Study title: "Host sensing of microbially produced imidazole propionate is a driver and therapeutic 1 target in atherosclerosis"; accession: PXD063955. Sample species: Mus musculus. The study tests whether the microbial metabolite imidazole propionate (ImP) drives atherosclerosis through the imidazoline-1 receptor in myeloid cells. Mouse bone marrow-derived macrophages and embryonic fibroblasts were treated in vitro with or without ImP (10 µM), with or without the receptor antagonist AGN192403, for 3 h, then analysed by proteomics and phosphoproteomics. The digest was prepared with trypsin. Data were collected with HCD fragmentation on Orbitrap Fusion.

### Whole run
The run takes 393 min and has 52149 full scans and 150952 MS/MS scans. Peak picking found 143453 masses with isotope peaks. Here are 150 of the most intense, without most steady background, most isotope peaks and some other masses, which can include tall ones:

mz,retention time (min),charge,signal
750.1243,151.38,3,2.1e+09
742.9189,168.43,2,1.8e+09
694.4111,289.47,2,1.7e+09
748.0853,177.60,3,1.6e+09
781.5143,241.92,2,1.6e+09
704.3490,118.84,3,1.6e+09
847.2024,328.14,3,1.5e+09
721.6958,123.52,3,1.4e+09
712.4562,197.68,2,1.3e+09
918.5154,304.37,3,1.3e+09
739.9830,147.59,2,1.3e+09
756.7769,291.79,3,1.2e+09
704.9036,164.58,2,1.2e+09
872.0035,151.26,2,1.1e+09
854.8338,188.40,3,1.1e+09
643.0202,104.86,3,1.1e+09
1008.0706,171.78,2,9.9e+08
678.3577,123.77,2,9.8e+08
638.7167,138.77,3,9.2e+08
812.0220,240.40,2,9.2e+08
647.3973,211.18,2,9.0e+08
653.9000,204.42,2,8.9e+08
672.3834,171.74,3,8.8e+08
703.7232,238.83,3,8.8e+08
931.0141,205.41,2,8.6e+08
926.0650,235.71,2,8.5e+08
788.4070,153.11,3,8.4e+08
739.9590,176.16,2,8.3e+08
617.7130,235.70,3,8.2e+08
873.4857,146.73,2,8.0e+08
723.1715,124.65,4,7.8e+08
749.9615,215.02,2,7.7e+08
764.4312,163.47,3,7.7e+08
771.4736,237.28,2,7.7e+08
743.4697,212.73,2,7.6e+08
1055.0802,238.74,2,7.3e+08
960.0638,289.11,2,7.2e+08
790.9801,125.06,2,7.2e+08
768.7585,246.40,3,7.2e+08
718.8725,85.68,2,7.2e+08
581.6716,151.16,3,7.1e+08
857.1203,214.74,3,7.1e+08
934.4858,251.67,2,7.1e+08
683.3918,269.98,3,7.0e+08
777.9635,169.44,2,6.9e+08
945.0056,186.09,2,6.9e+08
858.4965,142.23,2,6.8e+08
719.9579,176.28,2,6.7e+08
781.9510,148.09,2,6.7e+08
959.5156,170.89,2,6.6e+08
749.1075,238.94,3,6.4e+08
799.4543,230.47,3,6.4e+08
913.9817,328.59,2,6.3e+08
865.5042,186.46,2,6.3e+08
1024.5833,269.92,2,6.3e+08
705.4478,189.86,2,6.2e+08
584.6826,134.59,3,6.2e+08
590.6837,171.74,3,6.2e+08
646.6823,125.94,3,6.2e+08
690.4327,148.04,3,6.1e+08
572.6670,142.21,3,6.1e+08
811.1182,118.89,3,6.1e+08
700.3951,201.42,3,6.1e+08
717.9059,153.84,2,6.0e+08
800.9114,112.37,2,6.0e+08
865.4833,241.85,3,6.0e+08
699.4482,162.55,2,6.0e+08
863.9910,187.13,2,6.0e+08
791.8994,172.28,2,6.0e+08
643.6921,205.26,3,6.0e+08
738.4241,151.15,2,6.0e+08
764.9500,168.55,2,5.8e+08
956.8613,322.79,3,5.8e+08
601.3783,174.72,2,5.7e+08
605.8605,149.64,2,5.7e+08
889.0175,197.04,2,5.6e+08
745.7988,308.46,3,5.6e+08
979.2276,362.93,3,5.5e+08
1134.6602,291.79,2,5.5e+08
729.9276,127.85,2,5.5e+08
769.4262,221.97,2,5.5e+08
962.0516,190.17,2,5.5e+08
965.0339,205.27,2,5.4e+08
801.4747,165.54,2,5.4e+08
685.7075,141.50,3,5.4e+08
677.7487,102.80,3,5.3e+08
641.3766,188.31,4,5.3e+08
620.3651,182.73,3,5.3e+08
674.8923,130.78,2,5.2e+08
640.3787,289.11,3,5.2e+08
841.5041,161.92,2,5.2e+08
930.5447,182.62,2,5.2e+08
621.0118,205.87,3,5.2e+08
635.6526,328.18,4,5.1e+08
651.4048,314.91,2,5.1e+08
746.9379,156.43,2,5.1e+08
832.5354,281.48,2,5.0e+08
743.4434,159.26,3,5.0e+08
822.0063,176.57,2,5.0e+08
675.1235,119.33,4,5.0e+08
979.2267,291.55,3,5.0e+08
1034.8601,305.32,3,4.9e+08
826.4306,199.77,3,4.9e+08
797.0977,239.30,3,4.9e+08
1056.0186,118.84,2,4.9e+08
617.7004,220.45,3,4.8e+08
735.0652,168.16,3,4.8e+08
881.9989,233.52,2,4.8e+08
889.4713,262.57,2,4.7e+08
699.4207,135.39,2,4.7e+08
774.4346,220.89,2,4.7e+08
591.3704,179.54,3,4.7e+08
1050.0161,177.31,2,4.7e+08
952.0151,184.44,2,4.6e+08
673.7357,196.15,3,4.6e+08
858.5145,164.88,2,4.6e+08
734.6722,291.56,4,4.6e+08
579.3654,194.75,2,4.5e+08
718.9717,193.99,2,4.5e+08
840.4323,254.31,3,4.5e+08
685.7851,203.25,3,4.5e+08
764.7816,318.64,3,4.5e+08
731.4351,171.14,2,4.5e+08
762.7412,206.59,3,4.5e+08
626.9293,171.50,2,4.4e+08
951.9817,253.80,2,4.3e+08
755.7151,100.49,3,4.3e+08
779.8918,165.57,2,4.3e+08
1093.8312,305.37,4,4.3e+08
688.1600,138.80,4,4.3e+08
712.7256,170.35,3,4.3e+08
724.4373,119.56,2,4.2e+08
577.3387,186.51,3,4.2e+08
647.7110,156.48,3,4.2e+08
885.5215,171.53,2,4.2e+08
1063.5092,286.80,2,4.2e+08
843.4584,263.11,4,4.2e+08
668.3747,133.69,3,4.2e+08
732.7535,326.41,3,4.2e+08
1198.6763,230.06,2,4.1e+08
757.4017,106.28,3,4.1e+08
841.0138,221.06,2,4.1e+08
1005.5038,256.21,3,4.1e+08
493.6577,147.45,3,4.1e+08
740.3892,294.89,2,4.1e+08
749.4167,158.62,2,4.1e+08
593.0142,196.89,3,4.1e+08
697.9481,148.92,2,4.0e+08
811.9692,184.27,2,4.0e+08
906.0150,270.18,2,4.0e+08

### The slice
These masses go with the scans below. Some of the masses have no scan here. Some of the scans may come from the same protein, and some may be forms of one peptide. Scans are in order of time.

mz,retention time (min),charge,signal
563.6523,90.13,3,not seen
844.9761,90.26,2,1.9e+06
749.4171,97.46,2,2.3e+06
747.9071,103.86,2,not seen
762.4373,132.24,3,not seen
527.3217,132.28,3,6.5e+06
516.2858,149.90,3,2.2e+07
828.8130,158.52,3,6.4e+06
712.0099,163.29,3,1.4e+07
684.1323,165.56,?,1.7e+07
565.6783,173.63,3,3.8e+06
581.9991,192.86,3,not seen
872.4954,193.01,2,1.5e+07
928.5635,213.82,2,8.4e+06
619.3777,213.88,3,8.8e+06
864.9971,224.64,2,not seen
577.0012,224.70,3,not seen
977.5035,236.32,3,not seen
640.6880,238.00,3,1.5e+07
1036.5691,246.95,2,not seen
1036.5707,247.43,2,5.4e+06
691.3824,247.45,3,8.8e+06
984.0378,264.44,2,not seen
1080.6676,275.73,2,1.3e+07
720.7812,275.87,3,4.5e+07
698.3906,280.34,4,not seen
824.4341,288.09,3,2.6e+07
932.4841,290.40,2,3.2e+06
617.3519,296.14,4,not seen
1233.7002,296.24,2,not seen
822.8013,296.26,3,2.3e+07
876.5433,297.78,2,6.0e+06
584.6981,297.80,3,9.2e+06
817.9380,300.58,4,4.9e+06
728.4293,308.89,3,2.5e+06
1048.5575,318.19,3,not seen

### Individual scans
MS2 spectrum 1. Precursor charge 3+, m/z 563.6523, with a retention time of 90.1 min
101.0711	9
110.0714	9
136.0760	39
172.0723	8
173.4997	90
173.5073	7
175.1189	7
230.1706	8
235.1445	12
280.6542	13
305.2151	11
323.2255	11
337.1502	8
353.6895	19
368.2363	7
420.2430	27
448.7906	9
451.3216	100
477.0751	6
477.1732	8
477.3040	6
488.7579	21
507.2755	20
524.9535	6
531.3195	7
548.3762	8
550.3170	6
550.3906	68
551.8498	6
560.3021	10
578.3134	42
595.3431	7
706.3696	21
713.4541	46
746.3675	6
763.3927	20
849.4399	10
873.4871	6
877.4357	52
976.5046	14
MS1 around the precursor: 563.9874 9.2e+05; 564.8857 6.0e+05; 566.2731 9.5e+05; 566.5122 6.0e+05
Labelled peaks:
451.3216: y1
550.3906: y2
877.4357: b6
713.4541: y3
578.3134: b3
136.0760: immonium Y
420.2430: b1
706.3696: b4
507.2755: b2
763.3927: b5
976.5046: b7
305.2151: whole tag
849.4399: a6
560.3021: b3-H2O
101.0711: immonium Q
172.0723: int GN
550.3170: a3
746.3675: b5-NH3
Peptide call: (+304.21)-N(+0.98)SAQGNVYVK(+304.21)
Confidence in the match: 99%
From: RNA-binding protein 39 (Rbm39, Q8VH51)

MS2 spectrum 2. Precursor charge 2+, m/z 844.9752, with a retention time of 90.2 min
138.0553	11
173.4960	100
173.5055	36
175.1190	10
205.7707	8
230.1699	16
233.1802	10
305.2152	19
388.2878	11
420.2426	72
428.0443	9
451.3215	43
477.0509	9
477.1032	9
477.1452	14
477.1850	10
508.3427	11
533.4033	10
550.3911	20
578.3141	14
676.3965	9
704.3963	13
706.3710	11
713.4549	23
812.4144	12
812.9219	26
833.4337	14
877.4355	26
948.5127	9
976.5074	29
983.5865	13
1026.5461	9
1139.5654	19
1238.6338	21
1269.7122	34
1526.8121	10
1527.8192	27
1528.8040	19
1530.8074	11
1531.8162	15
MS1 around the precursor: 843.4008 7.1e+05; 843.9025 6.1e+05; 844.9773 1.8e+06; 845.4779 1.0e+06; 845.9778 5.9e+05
The same neutral mass as scan 1, in a different charge state and at about the same time. Recurring here: scan 1's b1, b3, b4, b6, b7, y1, y2 and y3.
Labelled peaks:
420.2426: b1
451.3215: y1
1269.7122: y9
976.5074: b7
877.4355: b6
713.4549: y3
1238.6338: b9
550.3911: y2
305.2152: whole tag
1139.5654: b8
578.3141: b3
983.5865: y6
706.3710: b4
948.5127: a7
Peptide call: (+304.21)-N(+0.98)SAQGNVYVK(+304.21)
Confidence in the match: 99%
From: RNA-binding protein 39 (Rbm39, Q8VH51)

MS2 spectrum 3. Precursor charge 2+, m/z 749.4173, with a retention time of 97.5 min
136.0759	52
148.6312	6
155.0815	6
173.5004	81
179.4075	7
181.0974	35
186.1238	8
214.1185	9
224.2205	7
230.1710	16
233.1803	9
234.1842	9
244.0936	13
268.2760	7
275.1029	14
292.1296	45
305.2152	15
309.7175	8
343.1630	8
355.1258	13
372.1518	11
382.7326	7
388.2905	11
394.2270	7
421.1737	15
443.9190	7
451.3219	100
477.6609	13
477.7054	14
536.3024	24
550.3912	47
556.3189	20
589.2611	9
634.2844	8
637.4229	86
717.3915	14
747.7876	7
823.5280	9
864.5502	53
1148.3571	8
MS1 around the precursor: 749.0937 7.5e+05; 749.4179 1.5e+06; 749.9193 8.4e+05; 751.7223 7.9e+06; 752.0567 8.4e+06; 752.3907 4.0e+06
Labelled peaks:
451.3219: y1
637.4229: y3
864.5502: y5
136.0759: immonium Y
550.3912: y2
292.1296: b2
305.2152: whole tag
421.1737: b3
275.1029: b2-NH3
244.0936: int EN
372.1518: int QEN
214.1185: int NV
343.1630: int ENV
634.2844: b5
186.1238: int NV-CO
Peptide call: YQENVNLSVK(+304.21)
Confidence in the match: 99%
From: HAUS augmin-like complex, subunit 6 (Haus6, Q6NV99)

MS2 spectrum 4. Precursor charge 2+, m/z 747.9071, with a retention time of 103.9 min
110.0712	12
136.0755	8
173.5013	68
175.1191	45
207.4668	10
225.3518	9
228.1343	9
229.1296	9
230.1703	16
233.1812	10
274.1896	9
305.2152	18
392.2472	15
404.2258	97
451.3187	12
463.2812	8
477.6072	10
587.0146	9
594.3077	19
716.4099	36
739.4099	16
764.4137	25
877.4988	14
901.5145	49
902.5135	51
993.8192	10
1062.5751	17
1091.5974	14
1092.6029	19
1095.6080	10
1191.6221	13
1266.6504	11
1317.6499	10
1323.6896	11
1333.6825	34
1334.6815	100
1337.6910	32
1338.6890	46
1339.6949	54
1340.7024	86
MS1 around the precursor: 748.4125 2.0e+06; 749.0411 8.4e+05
Labelled peaks:
404.2258: y4
902.5135: y9 isotope
901.5145: y9
175.1191: y1
764.4137: b5
594.3077: b3
305.2152: whole tag
392.2472: b1
1091.5974: b8
877.4988: b6
229.1296: y2-NH3
Peptide call: (+304.21)-SSDGILVDASAR
Confidence in the match: 99%
From: HAUS augmin-like complex, subunit 6 (Haus6, Q6NV99)

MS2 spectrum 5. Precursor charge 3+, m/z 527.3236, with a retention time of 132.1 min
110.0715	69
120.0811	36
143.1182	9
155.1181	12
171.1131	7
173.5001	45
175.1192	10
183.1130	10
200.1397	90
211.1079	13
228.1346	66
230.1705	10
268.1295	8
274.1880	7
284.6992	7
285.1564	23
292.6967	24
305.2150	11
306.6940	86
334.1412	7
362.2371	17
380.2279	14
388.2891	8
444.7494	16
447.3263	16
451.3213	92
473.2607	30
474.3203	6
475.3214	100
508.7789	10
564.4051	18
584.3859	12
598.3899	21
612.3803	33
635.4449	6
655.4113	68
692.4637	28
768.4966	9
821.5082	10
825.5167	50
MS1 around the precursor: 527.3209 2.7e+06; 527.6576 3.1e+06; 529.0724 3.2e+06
Labelled peaks:
475.3214: b2
451.3213: y1
306.6940: b3^2
110.0715: immonium H
120.0811: immonium F
612.3803: b3
473.2607: b6^2
692.4637: y4
564.4051: y2
362.2371: b1
447.3263: a2
444.7494: b5^2
380.2279: b4^2
584.3859: a3
305.2150: whole tag
821.5082: y5
508.7789: b7^2
334.1412: int FEG
635.4449: y3
Peptide call: (+304.21)-GLHFEGALK(+304.21)
Confidence in the match: 90%
From: Dipeptidyl peptidase 9 (Dpp9, Q8BVG4)

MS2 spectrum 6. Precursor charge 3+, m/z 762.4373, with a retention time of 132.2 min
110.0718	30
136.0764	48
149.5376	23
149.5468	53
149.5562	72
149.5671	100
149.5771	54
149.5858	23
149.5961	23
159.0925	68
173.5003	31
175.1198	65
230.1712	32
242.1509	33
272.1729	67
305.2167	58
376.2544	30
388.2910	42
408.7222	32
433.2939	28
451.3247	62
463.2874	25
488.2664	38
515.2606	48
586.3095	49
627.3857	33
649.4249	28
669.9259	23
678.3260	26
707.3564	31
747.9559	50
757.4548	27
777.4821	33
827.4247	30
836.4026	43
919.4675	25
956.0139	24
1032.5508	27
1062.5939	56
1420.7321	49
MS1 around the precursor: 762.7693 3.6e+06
Labelled peaks:
175.1198: y1
305.2167: whole tag
747.9559: b8^2
1420.7321: y11
136.0764: immonium Y
515.2606: y4
627.3857: b6^2
376.2544: b1
433.2939: b3^2
1032.5508: y8
678.3260: y5
919.4675: y7
Peptide call: (+304.21)-AGK(+304.21)PYQLQIYPNER
Confidence in the match: 99%
From: Dipeptidyl peptidase 9 (Dpp9, Q8BVG4)

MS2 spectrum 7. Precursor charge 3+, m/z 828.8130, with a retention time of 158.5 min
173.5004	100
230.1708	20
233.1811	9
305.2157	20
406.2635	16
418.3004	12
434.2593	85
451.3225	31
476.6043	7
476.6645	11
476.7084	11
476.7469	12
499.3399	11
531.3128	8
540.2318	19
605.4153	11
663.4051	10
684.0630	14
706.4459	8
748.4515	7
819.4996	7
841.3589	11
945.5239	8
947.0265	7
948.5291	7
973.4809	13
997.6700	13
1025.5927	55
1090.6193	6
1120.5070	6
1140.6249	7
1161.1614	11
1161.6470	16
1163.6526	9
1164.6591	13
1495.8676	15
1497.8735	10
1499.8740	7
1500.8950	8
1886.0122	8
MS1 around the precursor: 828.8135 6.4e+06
Labelled peaks:
434.2593: b1
1025.5927: y13^2
451.3225: y1
305.2157: whole tag
540.2318: int PPTED
406.2635: a1
684.0630: y13^3
973.4809: b6
997.6700: y3
605.4153: y5^2
499.3399: y3^2
531.3128: b2
706.4459: y7^2
Peptide call: (+304.21)-EPPTEDVSDLVNK(+304.21)K(+304.21) selected as M+1
Confidence in the match: 99%
From: HAUS augmin-like complex, subunit 6 (Haus6, Q6NV99)

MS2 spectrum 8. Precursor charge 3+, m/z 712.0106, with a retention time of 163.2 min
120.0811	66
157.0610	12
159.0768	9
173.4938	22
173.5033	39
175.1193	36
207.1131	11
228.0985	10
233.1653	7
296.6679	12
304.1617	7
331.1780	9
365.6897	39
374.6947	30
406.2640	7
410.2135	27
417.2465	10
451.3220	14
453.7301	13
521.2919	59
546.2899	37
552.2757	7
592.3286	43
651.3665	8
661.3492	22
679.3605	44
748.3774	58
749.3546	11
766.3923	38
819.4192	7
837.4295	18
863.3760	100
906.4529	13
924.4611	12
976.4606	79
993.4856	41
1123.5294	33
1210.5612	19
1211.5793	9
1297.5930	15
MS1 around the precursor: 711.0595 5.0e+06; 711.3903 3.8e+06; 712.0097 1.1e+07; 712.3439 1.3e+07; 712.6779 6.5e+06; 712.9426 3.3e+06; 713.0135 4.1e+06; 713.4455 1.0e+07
Labelled peaks:
863.3760: y7
976.4606: y8
120.0811: immonium F
521.2919: b2
748.3774: b5-H2O
679.3605: b4
592.3286: b3
993.4856: b8-H2O
766.3923: b5
546.2899: y4
175.1193: y1
1123.5294: y9
661.3492: b4-H2O
1210.5612: y10
837.4295: b6
1297.5930: y11
906.4529: b7-H2O
924.4611: b7
417.2465: y3
159.0768: int AS
651.3665: a4
406.2640: b1
819.4192: b6-H2O
304.1617: y2
Peptide call: (+304.21)-TDASSASSFLDSDELER
Confidence in the match: 99%
From: RNA-binding protein 39 (Rbm39, Q8VH51)

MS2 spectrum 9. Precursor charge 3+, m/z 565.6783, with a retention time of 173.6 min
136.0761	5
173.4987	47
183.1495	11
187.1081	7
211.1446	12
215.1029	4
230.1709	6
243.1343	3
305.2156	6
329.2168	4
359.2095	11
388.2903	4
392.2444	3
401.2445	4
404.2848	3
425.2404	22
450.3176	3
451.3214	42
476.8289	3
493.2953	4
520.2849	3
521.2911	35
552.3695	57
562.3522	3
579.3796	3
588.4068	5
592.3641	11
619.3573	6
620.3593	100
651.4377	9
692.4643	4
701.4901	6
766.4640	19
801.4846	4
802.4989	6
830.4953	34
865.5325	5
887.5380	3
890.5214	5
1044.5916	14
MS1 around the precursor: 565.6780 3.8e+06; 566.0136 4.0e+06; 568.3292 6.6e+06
Labelled peaks:
620.3593: b3
552.3695: y2
451.3214: y1
521.2911: b2
830.4953: b5
425.2404: int PLVD
766.4640: y4
1044.5916: b7
211.1446: int PL
183.1495: int PL-CO
592.3641: a3
651.4377: y3
187.1081: int VD-CO
802.4989: a5
305.2156: whole tag
865.5325: y5
493.2953: a2
215.1029: int VD
392.2444: b1
Peptide call: (+304.21)-SEVPLVDVTK(+304.21)
Confidence in the match: 99%
From: Unconventional myosin-Ib (Myo1b, P46735)

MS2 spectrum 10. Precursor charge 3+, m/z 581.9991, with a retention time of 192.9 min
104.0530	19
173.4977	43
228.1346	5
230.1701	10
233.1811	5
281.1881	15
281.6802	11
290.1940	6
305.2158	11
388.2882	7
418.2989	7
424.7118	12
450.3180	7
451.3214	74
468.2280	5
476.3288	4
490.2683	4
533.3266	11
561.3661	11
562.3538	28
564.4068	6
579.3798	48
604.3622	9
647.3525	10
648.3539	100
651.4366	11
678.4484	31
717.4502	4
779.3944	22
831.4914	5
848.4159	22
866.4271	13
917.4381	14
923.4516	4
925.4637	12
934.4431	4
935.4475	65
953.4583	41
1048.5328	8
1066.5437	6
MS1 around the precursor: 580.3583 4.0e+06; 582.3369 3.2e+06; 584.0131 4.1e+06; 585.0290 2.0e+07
Labelled peaks:
648.3539: b3
451.3214: y1
935.4475: b6-H2O
579.3798: y2
953.4583: b6
678.4484: y3
562.3538: y2-NH3
848.4159: b5-H2O
779.3944: b4
104.0530: immonium M
866.4271: b5
925.4637: a6
281.6802: y2-NH3^2
561.3661: y2-H2O
305.2158: whole tag
533.3266: b2
1048.5328: b7-H2O
418.2989: b1
1066.5437: b7
290.1940: y2^2
228.1346: int VQ
Peptide call: (+304.21)-LDDMSSIVQK(+304.21)
Confidence in the match: 99%
From: Nuclear RNA export factor 1 (Nxf1, Q99JX7)

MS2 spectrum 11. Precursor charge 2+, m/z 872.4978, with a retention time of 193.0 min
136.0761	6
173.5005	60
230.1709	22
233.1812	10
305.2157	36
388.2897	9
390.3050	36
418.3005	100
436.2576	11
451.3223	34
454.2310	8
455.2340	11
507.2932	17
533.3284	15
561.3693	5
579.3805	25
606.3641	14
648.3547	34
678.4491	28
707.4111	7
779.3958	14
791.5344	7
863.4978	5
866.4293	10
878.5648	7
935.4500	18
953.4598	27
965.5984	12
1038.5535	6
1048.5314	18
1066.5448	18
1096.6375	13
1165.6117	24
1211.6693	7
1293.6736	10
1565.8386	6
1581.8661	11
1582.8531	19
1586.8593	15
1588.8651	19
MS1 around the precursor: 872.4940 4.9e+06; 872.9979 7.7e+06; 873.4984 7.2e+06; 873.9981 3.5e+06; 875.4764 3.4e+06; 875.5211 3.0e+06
Same neutral mass as scan 10, at another charge and at about the same time. Shared peaks include scan 10's b3, b4, b5, b6, b7, y1, y2 and y3.
Labelled peaks:
418.3005: b1
390.3050: a1
305.2157: whole tag
451.3223: y1
648.3547: b3
678.4491: y3
953.4598: b6
579.3805: y2
1165.6117: b8
1066.5448: b7
1048.5314: b7-H2O
935.4500: b6-H2O
533.3284: b2
779.3958: b4
1096.6375: y7
965.5984: y6
1293.6736: b9
866.4293: b5
791.5344: y4
1211.6693: y8
878.5648: y5
1038.5535: a7
863.4978: p-H2O^2
561.3693: y2-H2O
Peptide call: (+304.21)-LDDMSSIVQK(+304.21)
Confidence in the match: 99%
From: Nuclear RNA export factor 1 (Nxf1, Q99JX7)

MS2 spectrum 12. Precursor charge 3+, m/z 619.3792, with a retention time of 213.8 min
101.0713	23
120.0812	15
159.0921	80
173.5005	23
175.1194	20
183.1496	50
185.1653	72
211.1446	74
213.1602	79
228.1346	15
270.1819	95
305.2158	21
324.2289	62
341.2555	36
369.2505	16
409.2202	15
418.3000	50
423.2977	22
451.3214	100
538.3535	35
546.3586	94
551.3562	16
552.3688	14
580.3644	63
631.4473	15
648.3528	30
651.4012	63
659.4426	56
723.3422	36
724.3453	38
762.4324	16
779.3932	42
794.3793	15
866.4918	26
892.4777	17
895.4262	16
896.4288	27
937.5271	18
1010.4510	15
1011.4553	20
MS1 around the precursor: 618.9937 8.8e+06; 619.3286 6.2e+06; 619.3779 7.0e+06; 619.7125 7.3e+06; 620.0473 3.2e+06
Labelled peaks:
451.3214: y1
270.1819: b3
213.1602: b2
185.1653: a2
651.4012: y3
580.3644: y2
324.2289: int PII
341.2555: a4
866.4918: y5
101.0713: immonium Q
423.2977: int VPII
305.2158: whole tag
937.5271: y6
762.4324: y4-NH3
369.2505: b4
551.3562: int PIIVQ
Peptide call: VLGVPIIVQASQAEK(+304.21)
Confidence in the match: 99%
From: RNA-binding protein 39 (Rbm39, Q8VH51)

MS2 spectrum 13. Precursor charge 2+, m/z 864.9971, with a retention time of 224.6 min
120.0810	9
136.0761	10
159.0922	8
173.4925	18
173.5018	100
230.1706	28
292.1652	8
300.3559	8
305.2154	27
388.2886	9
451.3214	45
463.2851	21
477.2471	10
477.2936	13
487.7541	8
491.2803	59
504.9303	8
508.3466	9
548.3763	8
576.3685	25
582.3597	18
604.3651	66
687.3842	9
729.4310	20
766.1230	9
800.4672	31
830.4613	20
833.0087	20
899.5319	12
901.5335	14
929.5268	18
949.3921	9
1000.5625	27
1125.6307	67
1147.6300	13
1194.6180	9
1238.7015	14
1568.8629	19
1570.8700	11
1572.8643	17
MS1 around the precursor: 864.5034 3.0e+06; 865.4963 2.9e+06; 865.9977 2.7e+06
Labelled peaks:
1125.6307: y7
604.3651: b3
491.2803: b2
451.3214: y1
800.4672: y4
1000.5625: b7
305.2154: whole tag
576.3685: a3
463.2851: a2
830.4613: b5
729.4310: y3
582.3597: y2
929.5268: b6
901.5335: a6
1238.7015: y8
1147.6300: b8
899.5319: y5
120.0810: immonium F
Peptide call: (+304.21)-GEIPEVAFMK(+304.21)
Confidence in the match: 99%
From: Nuclear RNA export factor 1 (Nxf1, Q99JX7)

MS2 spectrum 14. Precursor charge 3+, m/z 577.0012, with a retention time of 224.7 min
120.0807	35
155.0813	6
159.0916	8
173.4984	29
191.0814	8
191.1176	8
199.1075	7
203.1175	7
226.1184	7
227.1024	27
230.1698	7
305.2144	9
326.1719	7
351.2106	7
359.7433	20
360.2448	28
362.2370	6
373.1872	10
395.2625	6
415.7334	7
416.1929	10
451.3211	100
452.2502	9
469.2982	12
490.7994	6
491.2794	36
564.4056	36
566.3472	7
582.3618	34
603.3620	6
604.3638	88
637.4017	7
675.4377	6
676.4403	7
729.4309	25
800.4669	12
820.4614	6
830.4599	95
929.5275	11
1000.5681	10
The same neutral mass as scan 13, in a different charge state and at about the same time. The peaks in common include that scan's b3, b5, b6, b7, y1, y2, y3 and y4.
Labelled peaks:
451.3211: y1
830.4599: b5
604.3638: b3
491.2794: b2
120.0807: immonium F
582.3618: y2
227.1024: int PE
729.4309: y3
800.4669: y4
929.5275: b6
1000.5681: b7
305.2144: whole tag
326.1719: int PEV
199.1075: int PE-CO
362.2370: b1
Peptide call: (+304.21)-GEIPEVAFMK(+304.21)
Confidence in the match: 99%
From: Nuclear RNA export factor 1 (Nxf1, Q99JX7)

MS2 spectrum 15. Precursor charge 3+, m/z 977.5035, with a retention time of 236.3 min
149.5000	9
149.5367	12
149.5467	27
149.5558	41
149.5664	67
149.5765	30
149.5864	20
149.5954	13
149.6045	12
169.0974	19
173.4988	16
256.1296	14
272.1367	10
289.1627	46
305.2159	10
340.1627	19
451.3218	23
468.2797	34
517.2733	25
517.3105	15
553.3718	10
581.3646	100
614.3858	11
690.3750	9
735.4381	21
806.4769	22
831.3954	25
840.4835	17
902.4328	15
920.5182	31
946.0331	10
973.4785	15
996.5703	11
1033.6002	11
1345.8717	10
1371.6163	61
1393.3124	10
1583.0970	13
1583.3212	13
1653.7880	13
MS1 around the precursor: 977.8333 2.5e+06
Labelled peaks:
581.3646: b2
1371.6163: y14
289.1627: y2
468.2797: b1
920.5182: b6
831.3954: y8
517.2733: y4
806.4769: b5
735.4381: b4
340.1627: int PGAN
169.0974: int PA
973.4785: y10
902.4328: y9
256.1296: int SPA
1033.6002: b7
305.2159: whole tag
272.1367: y2-NH3
553.3718: a2
Peptide call: (+304.21)-YIPGANLGTSPALPGDEAAGAADLDNR
Confidence in the match: 90%
From: Insulin receptor substrate 1 (Irs1, P35569)

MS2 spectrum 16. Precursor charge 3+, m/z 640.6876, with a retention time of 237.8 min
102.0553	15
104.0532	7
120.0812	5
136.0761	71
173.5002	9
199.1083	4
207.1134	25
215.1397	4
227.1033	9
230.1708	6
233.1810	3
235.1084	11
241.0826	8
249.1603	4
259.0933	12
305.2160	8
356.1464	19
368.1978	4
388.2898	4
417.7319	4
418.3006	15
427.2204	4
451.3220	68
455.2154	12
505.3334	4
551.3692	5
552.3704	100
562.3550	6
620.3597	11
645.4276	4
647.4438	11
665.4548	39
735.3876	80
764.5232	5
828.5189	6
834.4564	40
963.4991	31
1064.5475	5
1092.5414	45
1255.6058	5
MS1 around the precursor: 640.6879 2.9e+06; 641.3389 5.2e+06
Labelled peaks: none made
Peptide call: no peptide assigned

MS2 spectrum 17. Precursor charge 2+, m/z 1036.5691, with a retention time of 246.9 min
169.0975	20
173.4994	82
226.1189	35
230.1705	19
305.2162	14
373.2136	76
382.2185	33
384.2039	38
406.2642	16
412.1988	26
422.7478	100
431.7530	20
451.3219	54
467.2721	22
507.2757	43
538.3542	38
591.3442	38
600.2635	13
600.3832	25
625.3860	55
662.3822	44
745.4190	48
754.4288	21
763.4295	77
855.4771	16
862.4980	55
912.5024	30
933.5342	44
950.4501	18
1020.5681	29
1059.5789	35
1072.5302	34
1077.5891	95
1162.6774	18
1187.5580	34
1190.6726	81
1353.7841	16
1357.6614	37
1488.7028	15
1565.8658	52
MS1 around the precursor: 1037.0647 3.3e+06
Labelled peaks:
1565.8658: y14
507.2757: b2
600.3832: y5
1353.7841: y12
305.2162: whole tag
Peptide call: (+304.21)-SDPDLVAQNIDVVLNR
Confidence in the match: 60%
From: Nuclear RNA export factor 1 (Nxf1, Q99JX7), if the peptide is right

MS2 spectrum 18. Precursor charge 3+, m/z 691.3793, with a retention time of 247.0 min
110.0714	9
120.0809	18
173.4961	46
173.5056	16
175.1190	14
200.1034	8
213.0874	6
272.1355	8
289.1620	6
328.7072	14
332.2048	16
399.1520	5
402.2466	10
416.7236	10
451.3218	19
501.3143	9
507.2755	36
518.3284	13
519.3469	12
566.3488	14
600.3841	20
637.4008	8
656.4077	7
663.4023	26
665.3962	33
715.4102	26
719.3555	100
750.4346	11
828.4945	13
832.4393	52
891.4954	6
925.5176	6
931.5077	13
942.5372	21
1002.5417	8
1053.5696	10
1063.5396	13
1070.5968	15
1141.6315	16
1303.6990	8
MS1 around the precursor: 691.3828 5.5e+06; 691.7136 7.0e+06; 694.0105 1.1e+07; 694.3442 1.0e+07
Labelled peaks:
719.3555: b4
832.4393: b5
507.2755: b2
715.4102: y6
942.5372: y8
600.3841: y5
1141.6315: y10
1070.5968: y9
175.1190: y1
828.4945: y7
931.5077: b6
1053.5696: y9-NH3
402.2466: y3
501.3143: y4
200.1034: int AQ
1002.5417: b7
272.1355: y2-NH3
213.0874: int DP
925.5176: y8-NH3
289.1620: y2
Peptide call: (+304.21)-SDPDLVAQNIDVVLNR
Confidence in the match: 99%
From: Nuclear RNA export factor 1 (Nxf1, Q99JX7)

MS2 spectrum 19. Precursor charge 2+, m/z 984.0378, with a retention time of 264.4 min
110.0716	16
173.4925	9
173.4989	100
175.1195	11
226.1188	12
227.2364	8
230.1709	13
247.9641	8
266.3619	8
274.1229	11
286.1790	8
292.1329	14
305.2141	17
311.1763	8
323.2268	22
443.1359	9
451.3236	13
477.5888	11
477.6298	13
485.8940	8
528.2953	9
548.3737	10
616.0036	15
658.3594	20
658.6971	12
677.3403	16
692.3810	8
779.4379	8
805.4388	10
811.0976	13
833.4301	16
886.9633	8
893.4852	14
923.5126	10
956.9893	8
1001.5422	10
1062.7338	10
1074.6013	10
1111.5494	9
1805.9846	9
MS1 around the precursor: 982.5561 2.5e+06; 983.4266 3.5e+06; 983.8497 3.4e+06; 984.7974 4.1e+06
Labelled peaks: none made
Peptide call: unassigned

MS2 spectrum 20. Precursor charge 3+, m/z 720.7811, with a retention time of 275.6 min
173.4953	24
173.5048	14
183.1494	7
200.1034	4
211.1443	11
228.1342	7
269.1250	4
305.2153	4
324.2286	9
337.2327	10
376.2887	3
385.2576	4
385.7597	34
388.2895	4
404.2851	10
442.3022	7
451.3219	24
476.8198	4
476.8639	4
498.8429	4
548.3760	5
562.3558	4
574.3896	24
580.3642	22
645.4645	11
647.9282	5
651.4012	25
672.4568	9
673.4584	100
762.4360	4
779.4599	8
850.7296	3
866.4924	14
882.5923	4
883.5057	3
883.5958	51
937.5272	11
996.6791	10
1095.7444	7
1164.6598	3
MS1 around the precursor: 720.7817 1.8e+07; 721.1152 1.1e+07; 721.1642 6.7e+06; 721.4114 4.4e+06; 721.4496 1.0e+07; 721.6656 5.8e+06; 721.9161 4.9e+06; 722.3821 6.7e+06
Compared with scan 12, the neutral mass is about 304.21 Da heavier. The peaks in common include scan 12's y1, y2, y3, y5 and y6. Moved by the same mass: scan 12's b3 to 574.3896, b4 to 673.4584.
Labelled peaks:
673.4584: b4
883.5958: b6
651.4012: y3
451.3219: y1
574.3896: b3
580.3642: y2
866.4924: y5
645.4645: a4
211.1443: int PI
937.5272: y6
404.2851: b1
996.6791: b7
324.2286: int PII
779.4599: y4
183.1494: int PI-CO
228.1342: int VQ
1095.7444: b8
762.4360: y4-NH3
562.3558: y2-H2O
305.2153: whole tag
200.1034: int QA
376.2887: a1
1164.6598: y8
Peptide call: (+304.21)-VLGVPIIVQASQAEK(+304.21)
Confidence in the match: 99%
From: RNA-binding protein 39 (Rbm39, Q8VH51)

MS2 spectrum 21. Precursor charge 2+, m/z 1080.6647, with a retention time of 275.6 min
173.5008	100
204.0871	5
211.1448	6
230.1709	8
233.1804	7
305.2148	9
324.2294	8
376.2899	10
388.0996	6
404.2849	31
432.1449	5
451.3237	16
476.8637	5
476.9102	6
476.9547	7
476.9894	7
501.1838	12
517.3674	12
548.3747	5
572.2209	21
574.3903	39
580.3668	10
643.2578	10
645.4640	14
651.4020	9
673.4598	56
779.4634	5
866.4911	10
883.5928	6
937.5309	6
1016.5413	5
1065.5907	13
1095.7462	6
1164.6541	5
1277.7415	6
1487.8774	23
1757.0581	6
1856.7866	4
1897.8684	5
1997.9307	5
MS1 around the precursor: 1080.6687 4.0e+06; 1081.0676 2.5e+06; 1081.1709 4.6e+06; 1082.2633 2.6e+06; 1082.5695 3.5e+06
Same neutral mass as scan 20, in a different charge state and at about the same time. Shared peaks include that scan's b8, y1, y2, y3, y4, y5, y6 and y8.
Labelled peaks:
673.4598: b4
574.3903: b3
404.2849: b1
1487.8774: y11
451.3237: y1
645.4640: a4
1065.5907: y7
517.3674: b2
580.3668: y2
376.2899: a1
866.4911: y5
305.2148: whole tag
651.4020: y3
324.2294: int PII
1095.7462: b8
937.5309: y6
211.1448: int PI
1757.0581: y14
883.5928: b6
1277.7415: y9
1164.6541: y8
779.4634: y4
Peptide call: (+304.21)-VLGVPIIVQASQAEK(+304.21)
Confidence in the match: 99%
From: RNA-binding protein 39 (Rbm39, Q8VH51)

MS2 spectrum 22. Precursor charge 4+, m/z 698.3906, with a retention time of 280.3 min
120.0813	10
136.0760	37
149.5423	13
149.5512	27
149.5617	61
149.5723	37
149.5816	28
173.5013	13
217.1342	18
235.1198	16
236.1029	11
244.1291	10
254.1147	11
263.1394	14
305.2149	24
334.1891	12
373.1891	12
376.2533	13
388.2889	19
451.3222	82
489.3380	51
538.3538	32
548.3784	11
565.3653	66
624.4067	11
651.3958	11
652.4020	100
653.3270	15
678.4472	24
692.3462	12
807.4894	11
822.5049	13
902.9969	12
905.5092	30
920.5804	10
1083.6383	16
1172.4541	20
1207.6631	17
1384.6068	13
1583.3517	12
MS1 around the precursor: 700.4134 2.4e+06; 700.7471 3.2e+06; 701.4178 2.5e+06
Labelled peaks:
652.4020: b3
451.3222: y1
565.3653: y2
489.3380: b2
136.0760: immonium Y
905.5092: b6-H2O
678.4472: y3
305.2149: whole tag
1207.6631: b9
1083.6383: y6
376.2533: b1
373.1891: int QPF
624.4067: a3
807.4894: y4
244.1291: int SVG
120.0813: immonium F
920.5804: y5
Peptide call: (+304.21)-ALYPSSVGQPFQGAYLEINK(+304.21)
Confidence in the match: 99%
From: Unconventional myosin-Ib (Myo1b, P46735)

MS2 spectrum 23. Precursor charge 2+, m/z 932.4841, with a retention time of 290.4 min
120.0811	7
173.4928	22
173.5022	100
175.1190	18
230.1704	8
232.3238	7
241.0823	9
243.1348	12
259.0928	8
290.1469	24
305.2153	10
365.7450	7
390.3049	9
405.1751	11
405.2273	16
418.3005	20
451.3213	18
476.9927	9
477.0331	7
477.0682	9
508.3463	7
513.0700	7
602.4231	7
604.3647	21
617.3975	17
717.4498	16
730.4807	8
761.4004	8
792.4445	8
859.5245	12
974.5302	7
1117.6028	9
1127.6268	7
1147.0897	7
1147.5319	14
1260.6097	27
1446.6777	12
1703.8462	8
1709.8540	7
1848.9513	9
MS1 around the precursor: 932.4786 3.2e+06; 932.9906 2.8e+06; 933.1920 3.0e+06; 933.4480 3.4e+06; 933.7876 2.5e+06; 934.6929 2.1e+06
Labelled peaks:
1260.6097: y10
604.3647: b3
418.3005: b1
175.1190: y1
405.2273: y3
717.4498: b4
1147.5319: y9
1446.6777: y12
305.2153: whole tag
390.3049: a1
761.4004: y6
974.5302: b6
Peptide call: (+304.21)-LADLPC(+57.02)ELQDMVR
Confidence in the match: 99%
From: Tight junction-associated protein 1 (Tjap1, Q9DCD5)

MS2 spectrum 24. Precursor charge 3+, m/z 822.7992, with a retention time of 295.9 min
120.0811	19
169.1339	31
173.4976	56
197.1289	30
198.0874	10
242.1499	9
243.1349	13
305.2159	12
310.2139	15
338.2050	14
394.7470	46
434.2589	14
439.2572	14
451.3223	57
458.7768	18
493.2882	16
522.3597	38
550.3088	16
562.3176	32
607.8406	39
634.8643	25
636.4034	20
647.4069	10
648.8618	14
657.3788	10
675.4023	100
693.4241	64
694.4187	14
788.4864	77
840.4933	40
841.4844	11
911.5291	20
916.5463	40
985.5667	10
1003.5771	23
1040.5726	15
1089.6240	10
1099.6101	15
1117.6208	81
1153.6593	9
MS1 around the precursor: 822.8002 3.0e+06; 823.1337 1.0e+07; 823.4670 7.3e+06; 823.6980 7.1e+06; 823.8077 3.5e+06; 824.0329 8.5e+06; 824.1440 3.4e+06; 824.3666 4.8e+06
Labelled peaks:
675.4023: b3
1117.6208: b7
788.4864: b4
693.4241: y4
451.3223: y1
840.4933: y5
916.5463: b5
522.3597: y2
562.3176: b2
169.1339: int PV-CO
197.1289: int PV
1003.5771: b6
911.5291: y6
636.4034: y3
120.0811: immonium F
310.2139: int PVL
1040.5726: y7
1099.6101: b7-H2O
439.2572: int PVLE
434.2589: b1
243.1349: int LE
305.2159: whole tag
1089.6240: a7
985.5667: b6-H2O
647.4069: a3
1153.6593: y8
242.1499: int QL
Peptide call: (+304.21)-EQLLQSNPVLEAFGNAK(+304.21)
Confidence in the match: 99%
From: Unconventional myosin-Ib (Myo1b, P46735) (or a close relative)

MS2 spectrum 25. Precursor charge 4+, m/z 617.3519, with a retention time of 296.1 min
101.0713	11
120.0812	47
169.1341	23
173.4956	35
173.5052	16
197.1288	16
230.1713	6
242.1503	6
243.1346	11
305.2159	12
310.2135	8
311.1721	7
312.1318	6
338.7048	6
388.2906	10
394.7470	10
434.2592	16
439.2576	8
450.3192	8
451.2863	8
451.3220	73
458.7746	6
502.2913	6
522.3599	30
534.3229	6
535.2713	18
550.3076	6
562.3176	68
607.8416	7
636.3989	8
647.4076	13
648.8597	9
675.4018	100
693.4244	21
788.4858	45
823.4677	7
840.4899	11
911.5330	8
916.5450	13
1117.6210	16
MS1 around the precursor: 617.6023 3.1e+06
The same neutral mass as scan 24, at another charge and at about the same time. The peaks in common include that scan's b5, b7, y1, y2, y3, y4, y5 and y6.
Labelled peaks:
675.4018: b3
451.3220: y1
562.3176: b2
120.0812: immonium F
788.4858: b4
522.3599: y2
169.1341: int PV-CO
693.4244: y4
434.2592: b1
1117.6210: b7
197.1288: int PV
916.5450: b5
647.4076: a3
305.2159: whole tag
243.1346: int LE
101.0713: immonium Q
840.4899: y5
636.3989: y3
911.5330: y6
439.2576: int PVLE
310.2135: int PVL
311.1721: int NPV
823.4677: y5-NH3
242.1503: int QL
338.7048: y4-NH3^2
534.3229: a2
Peptide call: (+304.21)-EQLLQSNPVLEAFGNAK(+304.21)
Confidence in the match: 99%
From: Unconventional myosin-Ib (Myo1b, P46735) (or a close relative)

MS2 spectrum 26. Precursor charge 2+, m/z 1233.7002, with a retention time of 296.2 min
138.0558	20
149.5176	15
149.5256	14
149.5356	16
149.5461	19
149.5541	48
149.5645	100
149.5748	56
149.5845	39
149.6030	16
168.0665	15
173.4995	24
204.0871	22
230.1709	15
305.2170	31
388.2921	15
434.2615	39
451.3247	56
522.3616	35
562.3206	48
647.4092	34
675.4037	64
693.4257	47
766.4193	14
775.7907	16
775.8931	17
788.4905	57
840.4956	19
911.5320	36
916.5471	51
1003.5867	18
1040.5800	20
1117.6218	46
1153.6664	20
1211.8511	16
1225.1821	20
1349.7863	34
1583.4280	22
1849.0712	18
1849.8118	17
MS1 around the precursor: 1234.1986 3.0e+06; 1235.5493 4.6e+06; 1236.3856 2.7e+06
Same neutral mass as scan 25, in a different charge state and at about the same time. Shared peaks include scan 25's b4, b5, b7, y1, y2, y4, y5 and y6.
Labelled peaks:
675.4037: b3
788.4905: b4
451.3247: y1
916.5471: b5
562.3206: b2
693.4257: y4
1117.6218: b7
434.2615: b1
911.5320: y6
522.3616: y2
1349.7863: y10
647.4092: a3
305.2170: whole tag
1153.6664: y8
1225.1821: p-NH3^2
1040.5800: y7
840.4956: y5
1003.5867: b6
Peptide call: (+304.21)-EQLLQSNPVLEAFGNAK(+304.21)
Confidence in the match: 99%
From: Unconventional myosin-Ib (Myo1b, P46735) (or a close relative)

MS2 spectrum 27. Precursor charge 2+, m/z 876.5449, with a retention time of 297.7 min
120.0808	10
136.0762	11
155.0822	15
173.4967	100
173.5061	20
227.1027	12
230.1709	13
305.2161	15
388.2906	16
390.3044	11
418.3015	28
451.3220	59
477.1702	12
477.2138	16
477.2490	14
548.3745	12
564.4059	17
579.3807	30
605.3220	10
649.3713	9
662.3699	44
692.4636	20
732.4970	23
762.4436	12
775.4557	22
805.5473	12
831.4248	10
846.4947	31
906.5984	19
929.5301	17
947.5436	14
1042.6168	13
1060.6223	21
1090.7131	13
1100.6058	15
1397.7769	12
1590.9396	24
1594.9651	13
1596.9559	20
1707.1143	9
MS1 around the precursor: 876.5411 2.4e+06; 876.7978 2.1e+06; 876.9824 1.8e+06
Labelled peaks:
451.3220: y1
662.3699: b3
846.4947: b5
579.3807: y2
418.3015: b1
775.4557: b4
1060.6223: b7
692.4636: y3
906.5984: y5
929.5301: b6-H2O
305.2161: whole tag
947.5436: b6
1090.7131: y7
1042.6168: b7-H2O
805.5473: y4
390.3044: a1
Peptide call: (+304.21)-LEDLATLIQK(+304.21)
Confidence in the match: 99%
From: Unconventional myosin-Ib (Myo1b, P46735)
Likely co-fragmented peptide: (+304.21)-ADGGPETGELPSIGEATAALALAGR (3+), giving b4 605.3220, b6 831.4248, y12 1100.6058, y15 1397.7769

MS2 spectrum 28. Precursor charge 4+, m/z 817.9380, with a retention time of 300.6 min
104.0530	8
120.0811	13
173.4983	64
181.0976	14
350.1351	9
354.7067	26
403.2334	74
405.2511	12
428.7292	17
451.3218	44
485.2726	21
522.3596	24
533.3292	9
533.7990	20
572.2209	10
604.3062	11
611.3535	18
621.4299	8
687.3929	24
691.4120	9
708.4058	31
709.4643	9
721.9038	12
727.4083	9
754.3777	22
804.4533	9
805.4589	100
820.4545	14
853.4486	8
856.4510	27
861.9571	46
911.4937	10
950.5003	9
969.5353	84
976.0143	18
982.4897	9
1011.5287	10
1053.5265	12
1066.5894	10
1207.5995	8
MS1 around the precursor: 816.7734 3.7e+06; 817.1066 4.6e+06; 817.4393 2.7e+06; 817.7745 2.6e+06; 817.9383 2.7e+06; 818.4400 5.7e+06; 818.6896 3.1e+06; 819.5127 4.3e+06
Labelled peaks:
805.4589: y4
969.5353: b6
403.2334: y4^2
861.9571: b13^2
451.3218: y1
708.4058: y3
856.4510: b5
354.7067: y3^2
687.3929: b10^2
485.2726: b6^2
533.7990: b7^2
976.0143: b15^2
611.3535: y2
428.7292: b5^2
120.0811: immonium F
721.9038: b11-H2O^2
405.2511: int LPPP
911.4937: b14^2
1066.5894: b7
1011.5287: b16^2
350.1351: int SFD
533.3292: b2
727.4083: b4
104.0530: immonium M
Peptide call: (+304.21)-LDGHELPPPISFDVEAPTMLPPC(+57.02)K(+304.21)
Confidence in the match: 99%
From: Nuclear RNA export factor 1 (Nxf1, Q99JX7)

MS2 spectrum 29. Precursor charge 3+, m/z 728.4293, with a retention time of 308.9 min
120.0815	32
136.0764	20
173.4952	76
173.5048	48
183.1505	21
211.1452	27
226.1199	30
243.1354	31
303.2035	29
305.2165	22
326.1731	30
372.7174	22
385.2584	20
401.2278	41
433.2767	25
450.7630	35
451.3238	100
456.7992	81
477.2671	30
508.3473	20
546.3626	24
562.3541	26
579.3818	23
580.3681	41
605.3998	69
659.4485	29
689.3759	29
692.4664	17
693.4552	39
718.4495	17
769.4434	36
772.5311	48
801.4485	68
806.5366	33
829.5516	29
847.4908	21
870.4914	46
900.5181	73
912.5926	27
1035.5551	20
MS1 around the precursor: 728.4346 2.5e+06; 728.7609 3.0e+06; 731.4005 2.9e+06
Labelled peaks:
451.3238: y1
900.5181: b7
801.4485: b6
580.3681: y2
693.4552: y3
806.5366: y4
326.1731: int DPL
477.2671: b2
562.3541: y2-H2O
305.2165: whole tag
136.0764: immonium Y
Peptide call: (+304.21)-GDPLGGVISNYLLEK(+304.21)
Confidence in the match: 90%
From: Unconventional myosin-Ib (Myo1b, P46735)
Likely co-fragmented peptide: (+304.21)-GATALEMGMPLLLQK(+304.21) (3+), giving b2 433.2767, y2 579.3818, y3 692.4664, b5 718.4495, b6 847.4908, b8 1035.5551

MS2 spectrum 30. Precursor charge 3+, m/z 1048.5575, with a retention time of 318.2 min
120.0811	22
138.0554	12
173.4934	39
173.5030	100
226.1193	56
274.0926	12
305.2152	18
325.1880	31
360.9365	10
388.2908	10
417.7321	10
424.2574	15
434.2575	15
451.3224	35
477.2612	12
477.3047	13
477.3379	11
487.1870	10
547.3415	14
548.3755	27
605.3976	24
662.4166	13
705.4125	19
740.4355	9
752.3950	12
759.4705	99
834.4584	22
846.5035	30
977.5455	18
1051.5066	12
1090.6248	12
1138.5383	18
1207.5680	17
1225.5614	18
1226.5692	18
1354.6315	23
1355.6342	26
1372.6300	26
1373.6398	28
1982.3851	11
Labelled peaks:
759.4705: y5
226.1193: int PQ
451.3224: y1
325.1880: int PQV
846.5035: y6
1373.6398: b10 isotope
548.3755: y2
1355.6342: b10-H2O isotope
1372.6300: b10
605.3976: y3
1354.6315: b10-H2O
834.4584: b5
120.0811: immonium F
705.4125: b4
1138.5383: b8
1226.5692: b9 isotope
1225.5614: b9
977.5455: y7
305.2152: whole tag
1207.5680: b9-H2O
434.2575: b1
424.2574: int PQVV
547.3415: b2
662.4166: y4
1090.6248: y8
1051.5066: b7
Peptide call: (+304.21)-EISAEC(+57.02)GSSFPQVVGSLLMSPGGPK(+304.21) selected as M+1
Confidence in the match: 98%
From: HAUS augmin-like complex, subunit 6 (Haus6, Q6NV99)

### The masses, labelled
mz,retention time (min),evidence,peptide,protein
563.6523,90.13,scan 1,(+304.21)-N(+0.98)SAQGNVYVK(+304.21),Rbm39
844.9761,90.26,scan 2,(+304.21)-N(+0.98)SAQGNVYVK(+304.21),Rbm39
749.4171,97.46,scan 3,YQENVNLSVK(+304.21),Haus6
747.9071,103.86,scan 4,(+304.21)-SSDGILVDASAR,Haus6
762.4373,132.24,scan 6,(+304.21)-AGK(+304.21)PYQLQIYPNER,Dpp9
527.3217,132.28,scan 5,(+304.21)-GLHFEGALK(+304.21),Dpp9
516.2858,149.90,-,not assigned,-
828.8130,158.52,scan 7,(+304.21)-EPPTEDVSDLVNK(+304.21)K(+304.21) selected as M+1,Haus6
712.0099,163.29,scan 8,(+304.21)-TDASSASSFLDSDELER,Rbm39
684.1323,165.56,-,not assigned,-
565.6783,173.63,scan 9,(+304.21)-SEVPLVDVTK(+304.21),Myo1b
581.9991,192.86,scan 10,(+304.21)-LDDMSSIVQK(+304.21),Nxf1
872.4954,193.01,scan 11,(+304.21)-LDDMSSIVQK(+304.21),Nxf1
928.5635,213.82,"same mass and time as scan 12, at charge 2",VLGVPIIVQASQAEK(+304.21),Rbm39
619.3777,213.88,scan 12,VLGVPIIVQASQAEK(+304.21),Rbm39
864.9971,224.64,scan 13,(+304.21)-GEIPEVAFMK(+304.21),Nxf1
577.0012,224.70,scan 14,(+304.21)-GEIPEVAFMK(+304.21),Nxf1
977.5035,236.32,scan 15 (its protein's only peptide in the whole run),(+304.21)-YIPGANLGTSPALPGDEAAGAADLDNR,Irs1 (rests on one peptide)
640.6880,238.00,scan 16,not assigned,-
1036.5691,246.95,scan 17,(+304.21)-SDPDLVAQNIDVVLNR (uncertain),"Nxf1, if the peptide is right"
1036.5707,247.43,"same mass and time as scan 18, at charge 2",(+304.21)-SDPDLVAQNIDVVLNR,Nxf1
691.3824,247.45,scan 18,(+304.21)-SDPDLVAQNIDVVLNR,Nxf1
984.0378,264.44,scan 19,not assigned,-
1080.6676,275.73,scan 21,(+304.21)-VLGVPIIVQASQAEK(+304.21),Rbm39
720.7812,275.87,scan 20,(+304.21)-VLGVPIIVQASQAEK(+304.21),Rbm39
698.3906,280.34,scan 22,(+304.21)-ALYPSSVGQPFQGAYLEINK(+304.21),Myo1b
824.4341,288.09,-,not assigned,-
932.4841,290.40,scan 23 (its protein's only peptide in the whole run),(+304.21)-LADLPC(+57.02)ELQDMVR,Tjap1 (rests on one peptide)
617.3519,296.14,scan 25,(+304.21)-EQLLQSNPVLEAFGNAK(+304.21),Myo1b (or a close relative)
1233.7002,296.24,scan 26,(+304.21)-EQLLQSNPVLEAFGNAK(+304.21),Myo1b (or a close relative)
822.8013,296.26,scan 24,(+304.21)-EQLLQSNPVLEAFGNAK(+304.21),Myo1b (or a close relative)
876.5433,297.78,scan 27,(+304.21)-LEDLATLIQK(+304.21),Myo1b
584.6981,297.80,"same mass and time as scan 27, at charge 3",(+304.21)-LEDLATLIQK(+304.21),Myo1b
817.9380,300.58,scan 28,(+304.21)-LDGHELPPPISFDVEAPTMLPPC(+57.02)K(+304.21),Nxf1
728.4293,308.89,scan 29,(+304.21)-GDPLGGVISNYLLEK(+304.21),Myo1b
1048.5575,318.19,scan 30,(+304.21)-EISAEC(+57.02)GSSFPQVVGSLLMSPGGPK(+304.21) selected as M+1,Haus6

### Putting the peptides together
- Scans 1, 2, 8, 12, 20 and 21: 3 peptides of RNA-binding protein 39 (Rbm39, Q8VH51). These scans cover residues 218-232, 330-346 and 468-477 of its 530 residues.
- Scans 3, 4, 7 and 30: 4 peptides of HAUS augmin-like complex, subunit 6 (Haus6, Q6NV99). These scans cover residues 99-123, 189-198, 605-616 and 671-684 of its 933 residues.
- Scans 5 and 6: 2 peptides of Dipeptidyl peptidase 9 (Dpp9, Q8BVG4). These scans cover residues 685-693 and 825-838 of its 862 residues.
- Scans 9, 22, 24, 25, 26, 27 and 29: 5 peptides of Unconventional myosin-Ib (Myo1b, P46735). These scans cover residues 140-156, 178-192, 704-713, 924-943 and 998-1007 of its 1107 residues. 1 of the peptides could also come from a close relative.
- Scans 10, 11, 13, 14, 18 and 28: 4 peptides of Nuclear RNA export factor 1 (Nxf1, Q99JX7). These scans cover residues 233-248, 279-288, 350-373 and 609-618 of its 618 residues. Scan 17 may belong here too.